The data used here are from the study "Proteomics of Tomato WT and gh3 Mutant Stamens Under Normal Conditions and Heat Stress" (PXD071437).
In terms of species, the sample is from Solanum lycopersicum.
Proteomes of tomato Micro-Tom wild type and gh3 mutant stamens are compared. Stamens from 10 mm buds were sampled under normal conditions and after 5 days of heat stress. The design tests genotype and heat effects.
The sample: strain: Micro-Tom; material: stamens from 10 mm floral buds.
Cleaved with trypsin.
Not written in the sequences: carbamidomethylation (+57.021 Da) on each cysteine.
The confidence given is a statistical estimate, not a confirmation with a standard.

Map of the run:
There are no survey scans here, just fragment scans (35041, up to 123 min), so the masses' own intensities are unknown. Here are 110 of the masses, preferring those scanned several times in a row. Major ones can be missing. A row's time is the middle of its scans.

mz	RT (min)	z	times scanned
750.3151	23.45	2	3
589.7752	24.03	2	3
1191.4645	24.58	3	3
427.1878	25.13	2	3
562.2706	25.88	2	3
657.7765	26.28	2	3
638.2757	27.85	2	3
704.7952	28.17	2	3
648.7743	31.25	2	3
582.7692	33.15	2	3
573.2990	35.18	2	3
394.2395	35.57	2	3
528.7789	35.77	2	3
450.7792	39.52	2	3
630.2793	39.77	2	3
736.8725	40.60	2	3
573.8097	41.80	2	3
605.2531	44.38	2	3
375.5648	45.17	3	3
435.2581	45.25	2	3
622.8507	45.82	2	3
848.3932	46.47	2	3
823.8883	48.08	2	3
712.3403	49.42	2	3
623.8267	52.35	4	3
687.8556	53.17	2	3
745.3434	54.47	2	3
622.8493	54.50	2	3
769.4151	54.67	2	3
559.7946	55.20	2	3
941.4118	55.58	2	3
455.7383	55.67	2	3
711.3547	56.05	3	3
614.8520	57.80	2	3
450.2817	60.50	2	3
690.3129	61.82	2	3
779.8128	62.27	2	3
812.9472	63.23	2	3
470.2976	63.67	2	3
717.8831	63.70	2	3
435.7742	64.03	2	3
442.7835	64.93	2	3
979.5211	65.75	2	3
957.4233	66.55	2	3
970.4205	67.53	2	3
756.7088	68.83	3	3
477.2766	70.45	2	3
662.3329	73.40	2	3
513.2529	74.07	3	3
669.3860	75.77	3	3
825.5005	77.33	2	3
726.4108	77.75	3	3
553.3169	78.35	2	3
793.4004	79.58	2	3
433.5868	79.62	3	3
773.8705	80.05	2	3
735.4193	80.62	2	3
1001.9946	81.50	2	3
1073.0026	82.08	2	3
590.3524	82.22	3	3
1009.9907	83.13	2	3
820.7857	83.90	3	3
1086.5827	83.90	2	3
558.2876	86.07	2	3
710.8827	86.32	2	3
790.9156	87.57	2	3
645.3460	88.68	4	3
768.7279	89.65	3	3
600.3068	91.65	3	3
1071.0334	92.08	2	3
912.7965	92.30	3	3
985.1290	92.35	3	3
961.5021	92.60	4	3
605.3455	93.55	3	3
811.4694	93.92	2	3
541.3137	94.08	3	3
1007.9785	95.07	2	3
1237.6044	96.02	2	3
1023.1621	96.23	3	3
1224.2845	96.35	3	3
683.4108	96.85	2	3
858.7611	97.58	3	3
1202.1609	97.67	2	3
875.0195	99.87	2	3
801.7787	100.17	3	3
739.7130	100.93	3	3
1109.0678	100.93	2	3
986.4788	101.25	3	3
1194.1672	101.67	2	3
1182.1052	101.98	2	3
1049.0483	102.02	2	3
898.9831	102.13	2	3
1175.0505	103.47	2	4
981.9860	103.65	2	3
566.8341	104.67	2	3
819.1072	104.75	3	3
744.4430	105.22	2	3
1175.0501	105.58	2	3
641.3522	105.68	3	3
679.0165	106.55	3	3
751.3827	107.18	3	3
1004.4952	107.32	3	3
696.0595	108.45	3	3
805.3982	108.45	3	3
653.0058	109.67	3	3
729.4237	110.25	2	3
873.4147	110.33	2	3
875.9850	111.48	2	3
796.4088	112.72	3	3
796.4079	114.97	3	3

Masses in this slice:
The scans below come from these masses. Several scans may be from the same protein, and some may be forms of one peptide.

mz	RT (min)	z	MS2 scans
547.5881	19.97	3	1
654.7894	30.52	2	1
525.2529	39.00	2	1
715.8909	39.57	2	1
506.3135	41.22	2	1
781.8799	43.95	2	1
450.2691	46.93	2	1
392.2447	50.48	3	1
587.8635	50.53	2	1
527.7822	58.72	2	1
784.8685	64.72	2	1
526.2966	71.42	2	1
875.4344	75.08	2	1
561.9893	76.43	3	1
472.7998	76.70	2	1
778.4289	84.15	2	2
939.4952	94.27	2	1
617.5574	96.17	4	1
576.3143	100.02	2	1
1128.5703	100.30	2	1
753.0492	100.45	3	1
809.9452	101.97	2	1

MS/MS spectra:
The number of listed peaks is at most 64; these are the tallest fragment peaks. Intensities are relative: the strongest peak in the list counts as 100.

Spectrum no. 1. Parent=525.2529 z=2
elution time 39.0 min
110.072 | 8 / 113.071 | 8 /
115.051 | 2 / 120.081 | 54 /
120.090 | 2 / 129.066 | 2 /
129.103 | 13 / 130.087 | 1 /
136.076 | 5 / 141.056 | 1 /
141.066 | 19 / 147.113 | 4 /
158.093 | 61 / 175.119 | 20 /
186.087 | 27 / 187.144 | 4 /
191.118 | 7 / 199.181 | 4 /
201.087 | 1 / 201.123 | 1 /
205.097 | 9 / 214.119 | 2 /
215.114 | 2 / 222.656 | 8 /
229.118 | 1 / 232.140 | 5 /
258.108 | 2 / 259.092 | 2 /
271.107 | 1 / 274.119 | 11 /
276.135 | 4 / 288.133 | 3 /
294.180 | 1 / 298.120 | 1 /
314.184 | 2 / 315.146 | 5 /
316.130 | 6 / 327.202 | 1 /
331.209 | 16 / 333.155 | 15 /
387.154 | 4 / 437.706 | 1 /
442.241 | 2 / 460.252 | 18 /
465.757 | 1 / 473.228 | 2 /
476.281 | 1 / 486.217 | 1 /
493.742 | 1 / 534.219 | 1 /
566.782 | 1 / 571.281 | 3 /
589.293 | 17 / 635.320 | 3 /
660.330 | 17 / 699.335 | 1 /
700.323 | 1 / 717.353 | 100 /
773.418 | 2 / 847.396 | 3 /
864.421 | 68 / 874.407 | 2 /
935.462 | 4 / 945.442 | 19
Fragment annotation: y_1 +R 175.119; y_2 +G 232.140; y_3 +V 331.209; y_4 +E 460.252; y_5 +E 589.293; y_6 +A 660.330; y_7 +G 717.353; y_8 +F 864.421; y_9 +A 935.462; b_2 +NA 186.087; b_3 +F 333.155; y_2-NH3 215.114; y_3-NH3 314.184; y_4-H2O 442.241; y_5-H2O 571.281; y_7-NH3 700.323; y_8-NH3 847.396; b_3-H2O 315.146; b_3-NH3 316.130; a_2 158.093; internal GA 129.066; internal AE 201.087; internal EV-CO 201.123; internal FG 205.097; internal EV 229.118; internal GAE 258.108; internal EE 259.092; internal AFG 276.135; internal GAEE 387.154; immonium F 120.081
Peptide: NAFGAEEVGR
Certainty: firm
From: Glyoxalase At5g48480-like N-terminal domain-containing protein (A0A3Q7GQY3)

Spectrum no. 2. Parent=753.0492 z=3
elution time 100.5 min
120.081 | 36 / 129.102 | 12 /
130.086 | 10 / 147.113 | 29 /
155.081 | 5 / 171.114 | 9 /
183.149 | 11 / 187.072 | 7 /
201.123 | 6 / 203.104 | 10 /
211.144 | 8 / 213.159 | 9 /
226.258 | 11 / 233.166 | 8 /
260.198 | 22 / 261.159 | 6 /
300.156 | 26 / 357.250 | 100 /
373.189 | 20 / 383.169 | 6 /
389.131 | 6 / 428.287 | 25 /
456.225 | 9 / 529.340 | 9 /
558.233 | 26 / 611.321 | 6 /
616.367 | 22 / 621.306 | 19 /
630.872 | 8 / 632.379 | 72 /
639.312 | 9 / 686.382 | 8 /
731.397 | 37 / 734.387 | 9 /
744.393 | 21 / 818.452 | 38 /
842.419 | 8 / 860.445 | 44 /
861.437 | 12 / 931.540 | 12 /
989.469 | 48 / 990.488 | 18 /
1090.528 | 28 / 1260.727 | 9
Fragment annotation: y_1 +K 147.113; y_2 +L 260.198; y_3 +P 357.250; y_4 +A 428.287; y_5 +T 529.340; y_6 +S 616.367; y_7 +D 731.397; y_8 +E 860.445; y_9 +E 989.469; y_10 +T 1090.528; b_2 +IG 171.114; b_6 639.312; y_1-H2O 129.102; y_1-NH3 130.086; y_8-H2O 842.419; b_6-H2O 621.306; b_7-H2O 734.387; a_6 611.321; internal PL-CO 183.149; internal PL 211.144; internal IV 213.159; internal FI-CO 233.166; internal FI 261.159; immonium F 120.081
Peptide: IGSFSFIVSDLTEEDSTAPLK at M+1
Certainty: firm
From: Glyoxalase At5g48480-like N-terminal domain-containing protein (A0A3Q7GQY3)

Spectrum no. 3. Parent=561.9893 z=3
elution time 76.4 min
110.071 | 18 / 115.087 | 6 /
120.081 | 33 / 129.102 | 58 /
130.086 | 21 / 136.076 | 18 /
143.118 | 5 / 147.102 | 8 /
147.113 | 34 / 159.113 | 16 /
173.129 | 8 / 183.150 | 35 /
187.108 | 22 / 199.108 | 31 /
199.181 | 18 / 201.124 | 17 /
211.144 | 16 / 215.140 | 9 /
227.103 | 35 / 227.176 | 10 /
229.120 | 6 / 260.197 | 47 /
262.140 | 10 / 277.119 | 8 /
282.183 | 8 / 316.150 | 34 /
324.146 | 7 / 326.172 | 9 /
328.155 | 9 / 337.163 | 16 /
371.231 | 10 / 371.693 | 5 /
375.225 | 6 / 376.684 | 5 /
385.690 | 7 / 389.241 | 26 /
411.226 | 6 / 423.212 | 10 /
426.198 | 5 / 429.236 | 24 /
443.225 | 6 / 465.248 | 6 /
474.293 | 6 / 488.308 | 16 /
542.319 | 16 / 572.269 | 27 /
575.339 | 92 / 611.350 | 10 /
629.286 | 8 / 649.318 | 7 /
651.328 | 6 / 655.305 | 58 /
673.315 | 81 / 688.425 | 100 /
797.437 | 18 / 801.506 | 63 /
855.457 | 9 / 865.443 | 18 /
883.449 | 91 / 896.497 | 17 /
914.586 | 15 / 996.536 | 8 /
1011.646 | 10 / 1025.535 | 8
Fragment annotation: y_1 +K 147.113; y_2 +L 260.197; y_3 +E 389.241; y_4 +V 488.308; y_5 +S 575.339; y_6 +L 688.425; y_7 +I 801.506; y_8 +L 914.586; y_9 +P 1011.646; b_4 443.225; b_5 +E 572.269; b_6 +T 673.315; b_6(2+) 337.163; b_7(2+) +P 385.690; b_8 +L 883.449; b_9 +I 996.536; y_1-H2O 129.102; y_1-NH3 130.086; y_3-H2O 371.231; b_4-NH3 426.198; b_6-H2O 655.305; b_6-H2O(2+) 328.155; b_7-H2O(2+) 376.684; b_8-H2O 865.443; a_8 855.457; internal SV-CO 159.113; internal LS-CO 173.129; internal PL-CO 183.150; internal SV 187.108; internal TP 199.108; internal LI-CO 199.181; internal LS 201.124; internal PL 211.144; internal LI 227.176; internal VE 229.120; internal SVE 316.150; internal LSVE 429.236
Peptide: KADQETPLILSVELK
Certainty: firm
From: Glyoxalase At5g48480-like N-terminal domain-containing protein (A0A3Q7GQY3)

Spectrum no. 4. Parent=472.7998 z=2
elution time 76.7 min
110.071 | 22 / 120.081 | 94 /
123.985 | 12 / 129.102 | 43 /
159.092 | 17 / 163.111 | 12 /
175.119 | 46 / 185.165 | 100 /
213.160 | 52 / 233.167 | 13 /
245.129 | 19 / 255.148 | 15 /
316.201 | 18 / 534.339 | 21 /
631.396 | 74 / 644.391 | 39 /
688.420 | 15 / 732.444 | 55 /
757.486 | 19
Fragment annotation: y_1 +R 175.119; y_4 +FVL 534.339; y_5 +P 631.396; y_5(2+) 316.201; y_6 +T 732.444; b_2 +LV 213.160; a_2 185.165; internal PF 245.129; immonium F 120.081
Peptide: LVTPFVLR
Certainty: firm
From: Phosphotransferase (HXK4, Q4PS96)

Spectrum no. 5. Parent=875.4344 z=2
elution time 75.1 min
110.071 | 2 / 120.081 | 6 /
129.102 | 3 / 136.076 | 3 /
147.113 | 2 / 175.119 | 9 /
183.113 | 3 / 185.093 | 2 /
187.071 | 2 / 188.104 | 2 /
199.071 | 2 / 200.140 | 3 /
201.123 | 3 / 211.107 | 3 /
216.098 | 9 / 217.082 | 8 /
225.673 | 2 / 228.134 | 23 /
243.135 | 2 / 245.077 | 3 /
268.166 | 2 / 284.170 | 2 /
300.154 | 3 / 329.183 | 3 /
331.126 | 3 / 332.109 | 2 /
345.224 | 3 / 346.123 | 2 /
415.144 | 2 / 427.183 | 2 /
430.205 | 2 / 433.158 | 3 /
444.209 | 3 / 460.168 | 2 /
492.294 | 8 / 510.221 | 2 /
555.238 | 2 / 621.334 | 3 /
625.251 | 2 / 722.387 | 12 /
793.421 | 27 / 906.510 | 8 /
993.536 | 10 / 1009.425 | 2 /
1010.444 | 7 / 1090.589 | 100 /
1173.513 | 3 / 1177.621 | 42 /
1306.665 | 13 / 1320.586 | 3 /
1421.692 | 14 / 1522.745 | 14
Fragment annotation: y_1 +R 175.119; y_3 +GI 345.224; y_4 +F 492.294; y_5 +E 621.334; y_6 +T 722.387; y_7 +A 793.421; y_8 +I 906.510; y_9 +S 993.536; y_10 +P 1090.589; y_11 +S 1177.621; y_12 +E 1306.665; y_13 +D 1421.692; y_14 +T 1522.745; b_2 +LN 228.134; b_3 +T 329.183; b_4 +D 444.209; b_2-NH3 211.107; b_4-NH3 427.183; b_5-H2O 555.238; a_2 200.140; internal SI-H2O 183.113; internal SP 185.093; internal NT-CO 188.104; internal TD-H2O 199.071; internal SI 201.123; internal NT 216.098; internal TD 217.082; internal DE 245.077; internal NTD 331.126; internal DES 332.109; internal TDE 346.123; internal TDES 433.158; internal NTDE 460.168; immonium F 120.081
Peptide: LNTDESPSIATEFGIR
Certainty: firm
From: Thioredoxin domain-containing protein (A0A3Q7HH22)

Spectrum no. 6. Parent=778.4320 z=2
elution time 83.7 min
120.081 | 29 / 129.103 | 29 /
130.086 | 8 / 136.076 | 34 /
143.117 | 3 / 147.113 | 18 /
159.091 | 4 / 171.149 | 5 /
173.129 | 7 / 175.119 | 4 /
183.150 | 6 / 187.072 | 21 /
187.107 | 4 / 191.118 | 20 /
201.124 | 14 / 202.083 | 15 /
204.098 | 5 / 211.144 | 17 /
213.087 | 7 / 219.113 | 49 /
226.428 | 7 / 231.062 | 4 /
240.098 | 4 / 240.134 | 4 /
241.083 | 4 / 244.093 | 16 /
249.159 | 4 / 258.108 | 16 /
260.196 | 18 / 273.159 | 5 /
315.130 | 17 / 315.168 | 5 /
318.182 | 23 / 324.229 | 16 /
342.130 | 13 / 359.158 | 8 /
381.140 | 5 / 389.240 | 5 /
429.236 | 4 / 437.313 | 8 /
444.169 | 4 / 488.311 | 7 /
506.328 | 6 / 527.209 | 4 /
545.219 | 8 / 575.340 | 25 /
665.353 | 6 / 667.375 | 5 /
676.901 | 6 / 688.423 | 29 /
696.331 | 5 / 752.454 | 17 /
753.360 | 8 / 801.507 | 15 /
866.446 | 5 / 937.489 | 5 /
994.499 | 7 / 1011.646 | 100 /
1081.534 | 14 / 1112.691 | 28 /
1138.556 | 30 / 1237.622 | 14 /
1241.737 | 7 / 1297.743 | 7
Relative to scan 3, the neutral mass is about 128.10 Da lighter. The peaks in common include scan 3's y_1, y_2, y_3, y_4, y_5, y_6, y_7 and y_9. Shifted by that mass: that scan's b_4 to 315.130 (b_3 here), b_5 to 444.169 (b_4 here), b_6 to 545.219 (b_5 here).
Fragment annotation: y_1 +K 147.113; y_2 +L 260.196; y_3 +E 389.240; y_4 +V 488.311; y_5 +S 575.340; y_6 +L 688.423; y_7 +I 801.507; y_9 +PL 1011.646; y_9(2+) 506.328; y_10 +T 1112.691; y_11 +E 1241.737; b_2 +AD 187.072; b_3 +Q 315.130; b_4 +E 444.169; b_5 +T 545.219; y_1-H2O 129.103; y_1-NH3 130.086; b_5-H2O 527.209; internal PLI 324.229; internal QET 359.158; internal LSVE 429.236; internal PLIL 437.313
Peptide: ADQETPLILSVELK
Certainty: firm
From: Glyoxalase At5g48480-like N-terminal domain-containing protein (A0A3Q7GQY3)

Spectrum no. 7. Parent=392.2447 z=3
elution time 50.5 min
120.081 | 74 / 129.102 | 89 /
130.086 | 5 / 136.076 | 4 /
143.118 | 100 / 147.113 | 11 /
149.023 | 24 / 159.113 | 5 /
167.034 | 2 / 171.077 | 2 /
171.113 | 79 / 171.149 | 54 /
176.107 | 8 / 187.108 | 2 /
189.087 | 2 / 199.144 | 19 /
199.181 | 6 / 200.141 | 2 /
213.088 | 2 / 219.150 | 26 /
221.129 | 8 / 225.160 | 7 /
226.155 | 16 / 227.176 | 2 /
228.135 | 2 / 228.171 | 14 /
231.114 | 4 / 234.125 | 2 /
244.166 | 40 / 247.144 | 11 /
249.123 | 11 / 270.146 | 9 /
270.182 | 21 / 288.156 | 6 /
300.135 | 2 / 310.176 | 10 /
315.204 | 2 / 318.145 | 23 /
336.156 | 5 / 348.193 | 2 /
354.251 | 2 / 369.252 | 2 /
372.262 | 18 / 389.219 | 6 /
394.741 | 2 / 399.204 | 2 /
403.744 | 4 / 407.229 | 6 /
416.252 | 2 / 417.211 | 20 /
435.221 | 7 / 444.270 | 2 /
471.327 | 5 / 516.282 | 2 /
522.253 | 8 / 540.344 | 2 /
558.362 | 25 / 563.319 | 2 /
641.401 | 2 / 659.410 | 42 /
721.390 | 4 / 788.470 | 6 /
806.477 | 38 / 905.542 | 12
Fragment annotation: y_1 +K 147.113; y_2 +P 244.166; y_3 +K 372.262; y_4 +V 471.327; y_5 +S 558.362; y_6 +T 659.410; y_7 +F 806.477; y_7(2+) 403.744; y_8 +V 905.542; b_2 +VA 171.113; b_3 +V 270.182; b_4 +V 369.252; y_1-H2O 129.102; y_1-NH3 130.086; y_2-H2O 226.155; y_3-H2O 354.251; y_6-H2O 641.401; y_7-H2O 788.470; y_7-H2O(2+) 394.741; y_8-H2O(2+) 444.270; a_2 143.118; internal SV-CO 159.113; internal TS-H2O 171.077; internal VV-CO 171.149; internal SV 187.108; internal TS 189.087; internal VV 199.144; internal VF-CO 219.150; internal FT-CO 221.129; internal VK 228.171; internal FT-H2O 231.114; internal VF 247.144; internal FT 249.123; internal TSV-H2O 270.146; internal TSV 288.156; internal SVK 315.204; internal FTS-H2O 318.145; internal FTS 336.156; internal VFT 348.193; internal TSVK 416.252; internal VFTS 435.221; immonium F 120.081
Peptide: VAVVFTSVKPK
Certainty: firm
From: Glyoxalase At5g48480-like N-terminal domain-containing protein (A0A3Q7GQY3)

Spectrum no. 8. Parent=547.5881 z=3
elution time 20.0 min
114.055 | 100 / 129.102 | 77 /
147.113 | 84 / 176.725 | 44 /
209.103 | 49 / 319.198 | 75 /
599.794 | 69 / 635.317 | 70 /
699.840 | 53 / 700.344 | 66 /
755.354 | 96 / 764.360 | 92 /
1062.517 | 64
Fragment annotation: y_1 +K 147.113; y_3 +AT 319.198; y_12(2+) 599.794; y_13(2+) +A 635.317; y_14(2+) +E 699.840; y_15(2+) +E 764.360; b_1 +[+42.0106]-A 114.055; y_1-H2O 129.102; y_15-H2O(2+) 755.354; internal AH 209.103; y_14(2+) M+1 700.344
Peptide: [+42.0106]-AEEAHNGGGAEKEATK
Certainty: good
From: Glyoxalase At5g48480-like N-terminal domain-containing protein (A0A3Q7GQY3)

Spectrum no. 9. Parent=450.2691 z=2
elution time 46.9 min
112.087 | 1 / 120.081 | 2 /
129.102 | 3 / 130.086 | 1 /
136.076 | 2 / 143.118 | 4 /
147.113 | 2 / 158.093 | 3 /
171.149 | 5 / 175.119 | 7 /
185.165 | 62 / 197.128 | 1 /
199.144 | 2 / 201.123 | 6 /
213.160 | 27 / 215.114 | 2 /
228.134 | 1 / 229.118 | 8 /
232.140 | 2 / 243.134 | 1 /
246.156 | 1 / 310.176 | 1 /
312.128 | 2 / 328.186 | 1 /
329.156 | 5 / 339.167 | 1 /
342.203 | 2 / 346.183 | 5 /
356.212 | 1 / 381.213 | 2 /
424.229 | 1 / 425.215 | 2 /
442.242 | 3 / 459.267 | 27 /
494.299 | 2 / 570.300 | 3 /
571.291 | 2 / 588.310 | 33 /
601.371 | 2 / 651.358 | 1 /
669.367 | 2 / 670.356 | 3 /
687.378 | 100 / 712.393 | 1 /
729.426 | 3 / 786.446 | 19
Fragment annotation: y_1 +R 175.119; y_2 +G 232.140; y_6 687.378; y_7 +V 786.446; b_2 +IV 213.160; y_1-NH3 158.093; y_2-NH3 215.114; y_6-H2O 669.367; y_6-NH3 670.356; a_2 185.165; internal VP 197.128; immonium R-NH3 112.087
Peptide: IVPETKGR
Certainty: tentative
From: Major facilitator superfamily (MFS) profile domain-containing protein (A0A3Q7I5C0), if the peptide is right

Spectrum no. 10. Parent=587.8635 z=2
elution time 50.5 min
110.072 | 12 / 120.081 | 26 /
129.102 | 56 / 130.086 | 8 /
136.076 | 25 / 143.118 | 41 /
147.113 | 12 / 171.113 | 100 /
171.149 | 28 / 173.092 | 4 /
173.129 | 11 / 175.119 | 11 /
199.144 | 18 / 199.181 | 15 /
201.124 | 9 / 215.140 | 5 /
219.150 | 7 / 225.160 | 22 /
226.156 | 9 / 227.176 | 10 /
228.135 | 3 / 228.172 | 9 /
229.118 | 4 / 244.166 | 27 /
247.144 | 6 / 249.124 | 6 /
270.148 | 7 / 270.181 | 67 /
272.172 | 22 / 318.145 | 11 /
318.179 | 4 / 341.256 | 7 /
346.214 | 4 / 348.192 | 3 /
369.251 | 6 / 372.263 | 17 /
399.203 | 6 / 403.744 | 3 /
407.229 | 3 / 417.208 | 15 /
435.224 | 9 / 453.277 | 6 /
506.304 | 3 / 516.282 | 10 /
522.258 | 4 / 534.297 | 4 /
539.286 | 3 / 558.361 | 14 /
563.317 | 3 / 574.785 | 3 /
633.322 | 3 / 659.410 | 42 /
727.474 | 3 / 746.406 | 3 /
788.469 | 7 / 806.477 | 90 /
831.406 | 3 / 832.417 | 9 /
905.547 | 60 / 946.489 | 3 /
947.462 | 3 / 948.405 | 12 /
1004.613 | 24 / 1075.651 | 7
The same neutral mass as scan 7, in a different charge state and at about the same time. Recurring here: scan 7's y_1, y_2, y_3, y_5, y_6, y_7, y_7(2+) and y_8.
Fragment annotation: y_1 +K 147.113; y_2 +P 244.166; y_3 +K 372.263; y_5 +SV 558.361; y_6 +T 659.410; y_7 +F 806.477; y_7(2+) 403.744; y_8 +V 905.547; y_8(2+) 453.277; y_9 +V 1004.613; y_10 +A 1075.651; b_2 +VA 171.113; b_3 +V 270.181; b_4 +V 369.251; y_1-H2O 129.102; y_1-NH3 130.086; y_2-H2O 226.156; y_7-H2O 788.469; a_2 143.118; a_4 341.256; internal VV-CO 171.149; internal VV 199.144; internal VF-CO 219.150; internal VK 228.172; internal VF 247.144; internal FT 249.124; internal VVF 346.214; internal VFT 348.192; internal VFTS 435.224; immonium F 120.081
Peptide: VAVVFTSVKPK
Certainty: firm
From: Glyoxalase At5g48480-like N-terminal domain-containing protein (A0A3Q7GQY3)

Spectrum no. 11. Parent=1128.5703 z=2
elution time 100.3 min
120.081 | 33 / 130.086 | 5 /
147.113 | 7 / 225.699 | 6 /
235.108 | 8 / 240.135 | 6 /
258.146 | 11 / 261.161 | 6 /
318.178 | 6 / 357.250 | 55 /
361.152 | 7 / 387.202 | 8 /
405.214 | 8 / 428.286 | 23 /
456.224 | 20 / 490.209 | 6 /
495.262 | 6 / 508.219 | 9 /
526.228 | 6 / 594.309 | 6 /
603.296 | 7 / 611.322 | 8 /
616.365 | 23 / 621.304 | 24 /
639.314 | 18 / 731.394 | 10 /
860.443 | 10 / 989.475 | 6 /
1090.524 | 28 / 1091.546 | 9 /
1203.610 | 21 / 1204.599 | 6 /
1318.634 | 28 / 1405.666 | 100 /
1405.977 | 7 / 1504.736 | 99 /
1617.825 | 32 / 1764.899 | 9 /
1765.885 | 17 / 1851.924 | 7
Fragment annotation: y_1 +K 147.113; y_3 +PL 357.250; y_4 +A 428.286; y_6 +ST 616.365; y_7 +D 731.394; y_8 +E 860.443; y_9 +E 989.475; y_10 +T 1090.524; y_11 +L 1203.610; y_12 +D 1318.634; y_13 +S 1405.666; y_14 +V 1504.736; y_15 +I 1617.825; y_16 +F 1764.899; y_17 +S 1851.924; b_3 +IGS 258.146; b_4 +F 405.214; b_6 +SF 639.314; y_1-NH3 130.086; b_3-H2O 240.135; b_4-H2O 387.202; b_6-H2O 621.304; a_6 611.322; internal SF 235.108; internal FI 261.161; internal FSFI 495.262; immonium F 120.081
Peptide: IGSFSFIVSDLTEEDSTAPLK
Certainty: firm
From: Glyoxalase At5g48480-like N-terminal domain-containing protein (A0A3Q7GQY3)

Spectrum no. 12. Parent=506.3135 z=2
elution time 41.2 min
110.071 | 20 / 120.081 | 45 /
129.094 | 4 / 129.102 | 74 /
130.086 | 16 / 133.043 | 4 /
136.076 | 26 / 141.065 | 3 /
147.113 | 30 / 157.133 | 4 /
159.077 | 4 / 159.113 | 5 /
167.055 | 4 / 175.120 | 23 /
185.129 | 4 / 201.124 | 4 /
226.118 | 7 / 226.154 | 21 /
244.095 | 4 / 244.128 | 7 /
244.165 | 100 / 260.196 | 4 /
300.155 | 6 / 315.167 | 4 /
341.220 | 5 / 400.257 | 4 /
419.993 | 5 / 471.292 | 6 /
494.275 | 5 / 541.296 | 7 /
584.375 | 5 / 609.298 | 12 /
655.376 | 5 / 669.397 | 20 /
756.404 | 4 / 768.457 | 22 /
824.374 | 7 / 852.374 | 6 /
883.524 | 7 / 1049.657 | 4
Fragment annotation: y_1 +K 147.113; y_2 +P 244.165; y_5 +GAV 471.292; y_6 +I 584.375; y_9 +DAI 883.524; b_2 +KD 244.128; b_3 +A 315.167; b_7 669.397; b_8 +V 768.457; y_1-H2O 129.102; y_1-NH3 130.086; y_2-H2O 226.154; b_2-H2O 226.118; internal AI-CO 157.133; internal AI 185.129; internal DAI 300.155; internal IGAV 341.220
Peptide: KDAIIGAVPK
Certainty: firm
From: Thioredoxin domain-containing protein (A0A3Q7HH22)

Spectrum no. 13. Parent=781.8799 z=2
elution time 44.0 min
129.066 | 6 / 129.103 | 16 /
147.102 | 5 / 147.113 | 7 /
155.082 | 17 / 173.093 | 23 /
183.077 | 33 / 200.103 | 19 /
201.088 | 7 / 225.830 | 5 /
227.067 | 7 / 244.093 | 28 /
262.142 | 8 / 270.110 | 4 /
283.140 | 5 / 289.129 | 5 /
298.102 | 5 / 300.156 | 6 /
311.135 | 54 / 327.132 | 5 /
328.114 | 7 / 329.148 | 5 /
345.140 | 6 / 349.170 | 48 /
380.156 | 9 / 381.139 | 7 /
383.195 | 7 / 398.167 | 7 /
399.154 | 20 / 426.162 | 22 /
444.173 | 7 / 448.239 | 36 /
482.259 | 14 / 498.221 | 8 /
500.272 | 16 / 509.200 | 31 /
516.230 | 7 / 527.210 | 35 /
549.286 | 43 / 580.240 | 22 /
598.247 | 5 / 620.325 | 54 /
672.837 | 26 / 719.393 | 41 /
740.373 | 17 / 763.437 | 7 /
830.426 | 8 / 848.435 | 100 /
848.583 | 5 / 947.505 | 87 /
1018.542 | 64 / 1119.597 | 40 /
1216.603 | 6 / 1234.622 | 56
Fragment annotation: y_1 +K 147.113; y_2 +D 262.142; y_3 +S 349.170; y_4 +V 448.239; y_5 +T 549.286; y_6 +A 620.325; y_7 +V 719.393; y_8 +E 848.435; y_9 +V 947.505; y_10 +A 1018.542; y_11 +T 1119.597; y_12 +D 1234.622; b_2 +EA 201.088; b_3 +Q 329.148; b_4 +D 444.173; y_1-H2O 129.103; y_8-H2O 830.426; y_12-H2O 1216.603; y_13-H2O(2+) 672.837; b_2-H2O 183.077; b_3-H2O 311.135; b_4-H2O 426.162; b_5-H2O 527.210; b_6-H2O 598.247; a_2 173.093; internal AQ 200.103; internal QD 244.093; internal AVE 300.156; internal QDT-H2O 327.132; internal QDT 345.140
Peptide: EAQDTAVEVATVSDK
Certainty: firm
From: Thioredoxin domain-containing protein (A0A3Q7HH22)

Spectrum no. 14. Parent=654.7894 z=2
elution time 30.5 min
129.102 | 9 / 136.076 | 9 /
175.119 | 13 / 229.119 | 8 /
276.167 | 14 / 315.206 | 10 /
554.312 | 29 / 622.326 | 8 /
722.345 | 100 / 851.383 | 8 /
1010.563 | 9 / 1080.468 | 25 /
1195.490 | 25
Fragment annotation: y_1 +R 175.119; y_2 +T 276.167; y_6 722.345; y_7 +E 851.383; y_9 +ND 1080.468; y_10 +D 1195.490; b_2 +ID 229.119; immonium Y 136.076
Peptide: IDNDEPYGETR
Certainty: firm
From: Tetraspanin-3-like (LOC101259942, A0A3Q7H3D9)

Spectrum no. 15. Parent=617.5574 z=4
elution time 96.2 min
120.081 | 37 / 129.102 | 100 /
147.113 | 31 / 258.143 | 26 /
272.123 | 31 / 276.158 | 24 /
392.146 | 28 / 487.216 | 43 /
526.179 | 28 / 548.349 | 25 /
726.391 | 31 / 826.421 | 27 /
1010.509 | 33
Fragment annotation: y_1 +K 147.113; y_2 +E 276.158; y_8 1010.509; y_12(2+) 726.391; y_14(2+) +EA 826.421; b_5 487.216; y_1-H2O 129.102; y_2-H2O 258.143; internal EAA 272.123
Peptide: GKDADISEEAAEIKDYIETLEK
Certainty: good
From: Major facilitator superfamily (MFS) profile domain-containing protein (A0A3Q7I5C0)

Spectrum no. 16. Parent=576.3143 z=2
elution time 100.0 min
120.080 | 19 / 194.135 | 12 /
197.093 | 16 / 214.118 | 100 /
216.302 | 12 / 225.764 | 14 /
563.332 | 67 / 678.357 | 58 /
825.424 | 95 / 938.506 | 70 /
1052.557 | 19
Fragment annotation: y_4 563.332; y_5 +D 678.357; y_6 +F 825.424; y_7 +L 938.506; y_8 +N 1052.557; b_2 +VN 214.118; b_2-NH3 197.093; immonium F 120.080
Peptide: VNLFDLFQR
Certainty: firm
From: Major facilitator superfamily (MFS) profile domain-containing protein (A0A3Q7I5C0)

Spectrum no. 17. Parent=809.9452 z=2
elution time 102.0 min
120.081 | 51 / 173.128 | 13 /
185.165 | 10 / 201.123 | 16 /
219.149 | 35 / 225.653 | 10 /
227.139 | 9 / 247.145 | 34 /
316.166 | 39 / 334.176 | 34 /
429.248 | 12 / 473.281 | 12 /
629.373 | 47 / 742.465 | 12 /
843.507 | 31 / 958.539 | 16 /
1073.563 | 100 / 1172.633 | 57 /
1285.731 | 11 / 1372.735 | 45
Fragment annotation: y_5 473.281; y_7 +GV 629.373; y_8 +I 742.465; y_9 +T 843.507; y_10 +D 958.539; y_11 +D 1073.563; y_12 +V 1172.633; y_13 +L 1285.731; y_14 +S 1372.735; b_2 +VF 247.145; b_3 +S 334.176; b_3-H2O 316.166; b_4-H2O 429.248; a_2 219.149; internal SL-CO 173.128; internal SL 201.123; immonium F 120.081
Peptide: VFSLVDDTIGVLAGGR
Certainty: firm
From: Phosphotransferase (LOC101249034, A0A3Q7FYU5)

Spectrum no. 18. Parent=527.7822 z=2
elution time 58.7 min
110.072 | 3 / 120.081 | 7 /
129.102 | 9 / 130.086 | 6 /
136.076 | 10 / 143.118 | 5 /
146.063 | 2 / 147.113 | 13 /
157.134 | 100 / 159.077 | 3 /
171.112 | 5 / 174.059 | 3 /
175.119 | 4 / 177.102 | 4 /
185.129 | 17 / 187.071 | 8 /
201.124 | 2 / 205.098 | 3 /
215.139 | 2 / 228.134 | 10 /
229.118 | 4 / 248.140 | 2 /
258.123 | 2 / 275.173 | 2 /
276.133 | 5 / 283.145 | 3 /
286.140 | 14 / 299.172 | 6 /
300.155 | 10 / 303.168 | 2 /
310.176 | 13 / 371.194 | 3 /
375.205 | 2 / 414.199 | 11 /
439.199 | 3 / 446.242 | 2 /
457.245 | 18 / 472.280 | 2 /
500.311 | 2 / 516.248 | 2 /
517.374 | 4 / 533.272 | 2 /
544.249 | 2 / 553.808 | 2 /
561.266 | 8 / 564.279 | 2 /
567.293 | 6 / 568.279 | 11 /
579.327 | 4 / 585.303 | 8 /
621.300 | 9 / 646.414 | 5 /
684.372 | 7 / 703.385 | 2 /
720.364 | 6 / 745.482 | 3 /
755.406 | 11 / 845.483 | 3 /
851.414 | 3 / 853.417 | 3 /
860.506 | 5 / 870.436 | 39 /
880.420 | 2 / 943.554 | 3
Fragment annotation: y_1 +K 147.113; y_2 +Y 310.176; y_3 +F 457.245; y_4 +Q 585.303; y_5 +V 684.372; y_6 +A 755.406; y_7 +D 870.436; b_2 +AI 185.129; b_3 +D 300.155; b_4 +A 371.194; y_1-H2O 129.102; y_1-NH3 130.086; y_4-H2O 567.293; y_4-NH3 568.279; y_7-NH3 853.417; a_2 157.134; internal AV-CO 143.118; internal DA-CO 159.077; internal AV 171.112; internal DA 187.071; internal ID-CO 201.124; internal VQ 228.134; internal ID 229.118; internal QF-CO 248.140; internal QF 276.133; internal DAV 286.140; internal AVQ 299.172; internal VQF 375.205; internal DAVQ 414.199; internal QFY 439.199; internal AVQF 446.242; immonium F 120.081; immonium Y 136.076
Peptide: AIDAVQFYK
Certainty: firm
From: Glyoxalase At5g48480-like N-terminal domain-containing protein (A0A3Q7GQY3)

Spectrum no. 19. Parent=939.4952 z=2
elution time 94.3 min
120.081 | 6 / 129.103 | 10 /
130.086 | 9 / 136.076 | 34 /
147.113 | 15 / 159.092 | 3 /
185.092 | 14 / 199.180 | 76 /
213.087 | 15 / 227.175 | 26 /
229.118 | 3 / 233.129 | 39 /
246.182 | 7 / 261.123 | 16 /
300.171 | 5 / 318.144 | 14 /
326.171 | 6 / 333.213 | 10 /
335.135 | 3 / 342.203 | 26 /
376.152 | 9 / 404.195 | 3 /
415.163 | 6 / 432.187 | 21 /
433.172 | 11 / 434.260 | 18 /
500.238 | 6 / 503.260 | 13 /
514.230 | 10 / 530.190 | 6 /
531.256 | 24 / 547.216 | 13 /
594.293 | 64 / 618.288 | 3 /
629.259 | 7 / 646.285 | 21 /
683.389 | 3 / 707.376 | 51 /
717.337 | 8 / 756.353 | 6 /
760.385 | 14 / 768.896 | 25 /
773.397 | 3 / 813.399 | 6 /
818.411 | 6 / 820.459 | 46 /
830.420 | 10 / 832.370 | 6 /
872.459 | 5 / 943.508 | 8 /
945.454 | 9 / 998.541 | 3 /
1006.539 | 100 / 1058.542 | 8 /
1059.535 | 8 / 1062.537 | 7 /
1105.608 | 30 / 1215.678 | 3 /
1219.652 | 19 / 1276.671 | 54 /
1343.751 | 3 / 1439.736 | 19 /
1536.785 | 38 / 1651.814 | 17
Fragment annotation: y_1 +K 147.113; y_2 +V 246.182; y_3 +S 333.213; y_4 +T 434.260; y_5 +C 594.293; y_6 +I 707.376; y_7 +L 820.459; y_8 +W 1006.539; y_9 +V 1105.608; y_10 +N 1219.652; y_11 +G 1276.671; y_12 +Y 1439.736; y_13 +P 1536.785; y_13(2+) 768.896; y_14 +D 1651.814; b_2 +LI 227.175; b_3 +D 342.203; b_8 872.459; y_1-H2O 129.103; y_1-NH3 130.086; y_13-NH3(2+) 760.385; b_7-NH3 756.353; a_2 199.180; internal DP-CO 185.092; internal DP 213.087; internal ID 229.118; internal PY-CO 233.129; internal PY 261.123; internal WL 300.171; internal PYG 318.144; internal IDP 326.171; internal YGN 335.135; internal DPY 376.152; internal PYGN 432.187; internal DPYG 433.172; internal PYGNV 531.256; internal PYGNVW 717.337; immonium Y 136.076; immonium W 159.092
Peptide: LIDPYGNVWLICTSVK
Certainty: firm
From: Glyoxalase At5g48480-like N-terminal domain-containing protein (A0A3Q7GQY3)

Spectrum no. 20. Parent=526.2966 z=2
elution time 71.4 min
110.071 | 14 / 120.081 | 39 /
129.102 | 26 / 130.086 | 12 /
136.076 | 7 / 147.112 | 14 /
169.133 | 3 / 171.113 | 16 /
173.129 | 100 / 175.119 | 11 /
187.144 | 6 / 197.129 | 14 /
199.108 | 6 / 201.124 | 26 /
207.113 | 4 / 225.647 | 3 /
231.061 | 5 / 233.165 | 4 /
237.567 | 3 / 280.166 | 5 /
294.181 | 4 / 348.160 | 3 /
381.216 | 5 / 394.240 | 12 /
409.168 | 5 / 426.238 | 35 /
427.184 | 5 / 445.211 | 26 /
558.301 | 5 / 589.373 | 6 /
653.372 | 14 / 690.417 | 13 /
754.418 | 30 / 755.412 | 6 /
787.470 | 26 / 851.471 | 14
Fragment annotation: y_1 +K 147.112; y_2 +F 294.181; y_5 +VM[+15.9949]I 653.372; y_6 +T 754.418; y_7 +P 851.471; y_7(2+) 426.238; b_2 +SI 201.124; y_1-H2O 129.102; y_1-NH3 130.086; y_5-CH4SO 589.373; y_6-CH4SO 690.417; y_7-CH4SO 787.470; y_7-CH4SO(2+) 394.240; b_3-H2O 280.166; b_4-H2O 381.216; a_2 173.129; internal PT-CO 171.113; internal PT 199.108; internal TVM[+15.9949] 348.160; internal PTVM[+15.9949] 445.211; immonium F 120.081
Peptide: SIPTVM[+15.9949]IFK
Certainty: firm
From: Thioredoxin domain-containing protein (A0A3Q7HH22)

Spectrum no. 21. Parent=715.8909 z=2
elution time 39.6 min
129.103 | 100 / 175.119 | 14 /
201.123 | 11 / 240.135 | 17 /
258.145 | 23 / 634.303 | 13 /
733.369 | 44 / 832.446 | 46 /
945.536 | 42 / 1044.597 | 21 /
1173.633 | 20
Fragment annotation: y_5 634.303; y_6 +V 733.369; y_7 +V 832.446; y_8 +I 945.536; y_9 +V 1044.597; y_10 +E 1173.633; b_2 +KE 258.145; y_1-H2O 129.103; b_2-H2O 240.135; internal VT 201.123
Peptide: KEEVIVVTEQEK
Certainty: firm
From: DNA/pantothenate metabolism flavoprotein C-terminal domain-containing protein (A0A3Q7GZP9)

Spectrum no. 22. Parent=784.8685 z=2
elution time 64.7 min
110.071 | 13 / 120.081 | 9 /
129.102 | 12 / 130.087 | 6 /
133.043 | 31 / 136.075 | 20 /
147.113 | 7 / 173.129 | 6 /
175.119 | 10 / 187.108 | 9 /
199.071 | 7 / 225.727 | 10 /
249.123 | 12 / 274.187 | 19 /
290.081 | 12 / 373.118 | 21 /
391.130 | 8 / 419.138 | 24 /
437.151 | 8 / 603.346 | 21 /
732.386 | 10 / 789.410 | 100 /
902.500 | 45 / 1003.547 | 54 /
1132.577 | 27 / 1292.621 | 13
Fragment annotation: y_1 +R 175.119; y_2 +V 274.187; y_5 +VTE 603.346; y_6 +E 732.386; y_7 +G 789.410; y_8 +I 902.500; y_9 +T 1003.547; y_10 +E 1132.577; y_11 +C 1292.621; b_3 +EFC 437.151; b_3-H2O 419.138; a_2 249.123; internal CE 290.081; internal CET-H2O 373.118; internal CET 391.130; immonium F 120.081; immonium C(cam) 133.043
Peptide: EFCETIGEVTEVR
Certainty: firm
From: RRM domain-containing protein (A0A3Q7HZC9)

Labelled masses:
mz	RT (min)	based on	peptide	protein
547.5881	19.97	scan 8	[+42.0106]-AEEAHNGGGAEKEATK	Glyoxalase At5g48480-like N-terminal domain-containing protein (A0A3Q7GQY3)
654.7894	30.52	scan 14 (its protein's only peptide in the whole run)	IDNDEPYGETR	Tetraspanin-3-like (A0A3Q7H3D9) (rests on one peptide)
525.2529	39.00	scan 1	NAFGAEEVGR	Glyoxalase At5g48480-like N-terminal domain-containing protein (A0A3Q7GQY3)
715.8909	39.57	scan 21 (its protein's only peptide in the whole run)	KEEVIVVTEQEK	DNA/pantothenate metabolism flavoprotein C-terminal domain-containing protein (A0A3Q7GZP9) (rests on one peptide)
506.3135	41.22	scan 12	KDAIIGAVPK	Thioredoxin domain-containing protein (A0A3Q7HH22)
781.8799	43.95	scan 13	EAQDTAVEVATVSDK	Thioredoxin domain-containing protein (A0A3Q7HH22)
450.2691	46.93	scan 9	IVPETKGR (uncertain)	Major facilitator superfamily (MFS) profile domain-containing protein (A0A3Q7I5C0), if the peptide is right
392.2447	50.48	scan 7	VAVVFTSVKPK	Glyoxalase At5g48480-like N-terminal domain-containing protein (A0A3Q7GQY3)
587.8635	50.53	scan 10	VAVVFTSVKPK	Glyoxalase At5g48480-like N-terminal domain-containing protein (A0A3Q7GQY3)
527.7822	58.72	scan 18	AIDAVQFYK	Glyoxalase At5g48480-like N-terminal domain-containing protein (A0A3Q7GQY3)
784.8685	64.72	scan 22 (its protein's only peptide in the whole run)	EFCETIGEVTEVR	RRM domain-containing protein (A0A3Q7HZC9) (rests on one peptide)
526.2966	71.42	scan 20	SIPTVM[+15.9949]IFK	Thioredoxin domain-containing protein (A0A3Q7HH22)
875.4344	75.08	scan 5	LNTDESPSIATEFGIR	Thioredoxin domain-containing protein (A0A3Q7HH22)
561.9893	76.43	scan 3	KADQETPLILSVELK	Glyoxalase At5g48480-like N-terminal domain-containing protein (A0A3Q7GQY3)
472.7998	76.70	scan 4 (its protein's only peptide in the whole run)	LVTPFVLR	HXK4 (rests on one peptide)
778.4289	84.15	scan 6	ADQETPLILSVELK	Glyoxalase At5g48480-like N-terminal domain-containing protein (A0A3Q7GQY3)
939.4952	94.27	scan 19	LIDPYGNVWLICTSVK	Glyoxalase At5g48480-like N-terminal domain-containing protein (A0A3Q7GQY3)
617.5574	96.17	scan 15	GKDADISEEAAEIKDYIETLEK	Major facilitator superfamily (MFS) profile domain-containing protein (A0A3Q7I5C0)
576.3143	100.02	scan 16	VNLFDLFQR	Major facilitator superfamily (MFS) profile domain-containing protein (A0A3Q7I5C0)
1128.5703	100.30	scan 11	IGSFSFIVSDLTEEDSTAPLK	Glyoxalase At5g48480-like N-terminal domain-containing protein (A0A3Q7GQY3)
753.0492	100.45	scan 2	IGSFSFIVSDLTEEDSTAPLK at M+1	Glyoxalase At5g48480-like N-terminal domain-containing protein (A0A3Q7GQY3)
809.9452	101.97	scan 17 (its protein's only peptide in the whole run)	VFSLVDDTIGVLAGGR	Phosphotransferase (A0A3Q7FYU5) (rests on one peptide)

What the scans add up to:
- Scans 1, 2, 3, 6, 7, 8, 10, 11, 18 and 19: 8 peptides of Glyoxalase At5g48480-like N-terminal domain-containing protein (A0A3Q7GQY3). These scans cover residues 2-28, 36-54, 61-96 and 143-158 of its 354 residues.
- Scans 5, 12, 13 and 20: 4 peptides of Thioredoxin domain-containing protein (A0A3Q7HH22). These scans cover residues 113-127, 175-199 and 204-213 of its 224 residues.
- Scans 15 and 16: 2 peptides of Major facilitator superfamily (MFS) profile domain-containing protein (A0A3Q7I5C0). These scans cover residues 241-262 and 266-274 of its 501 residues. Scan 9 may belong here too.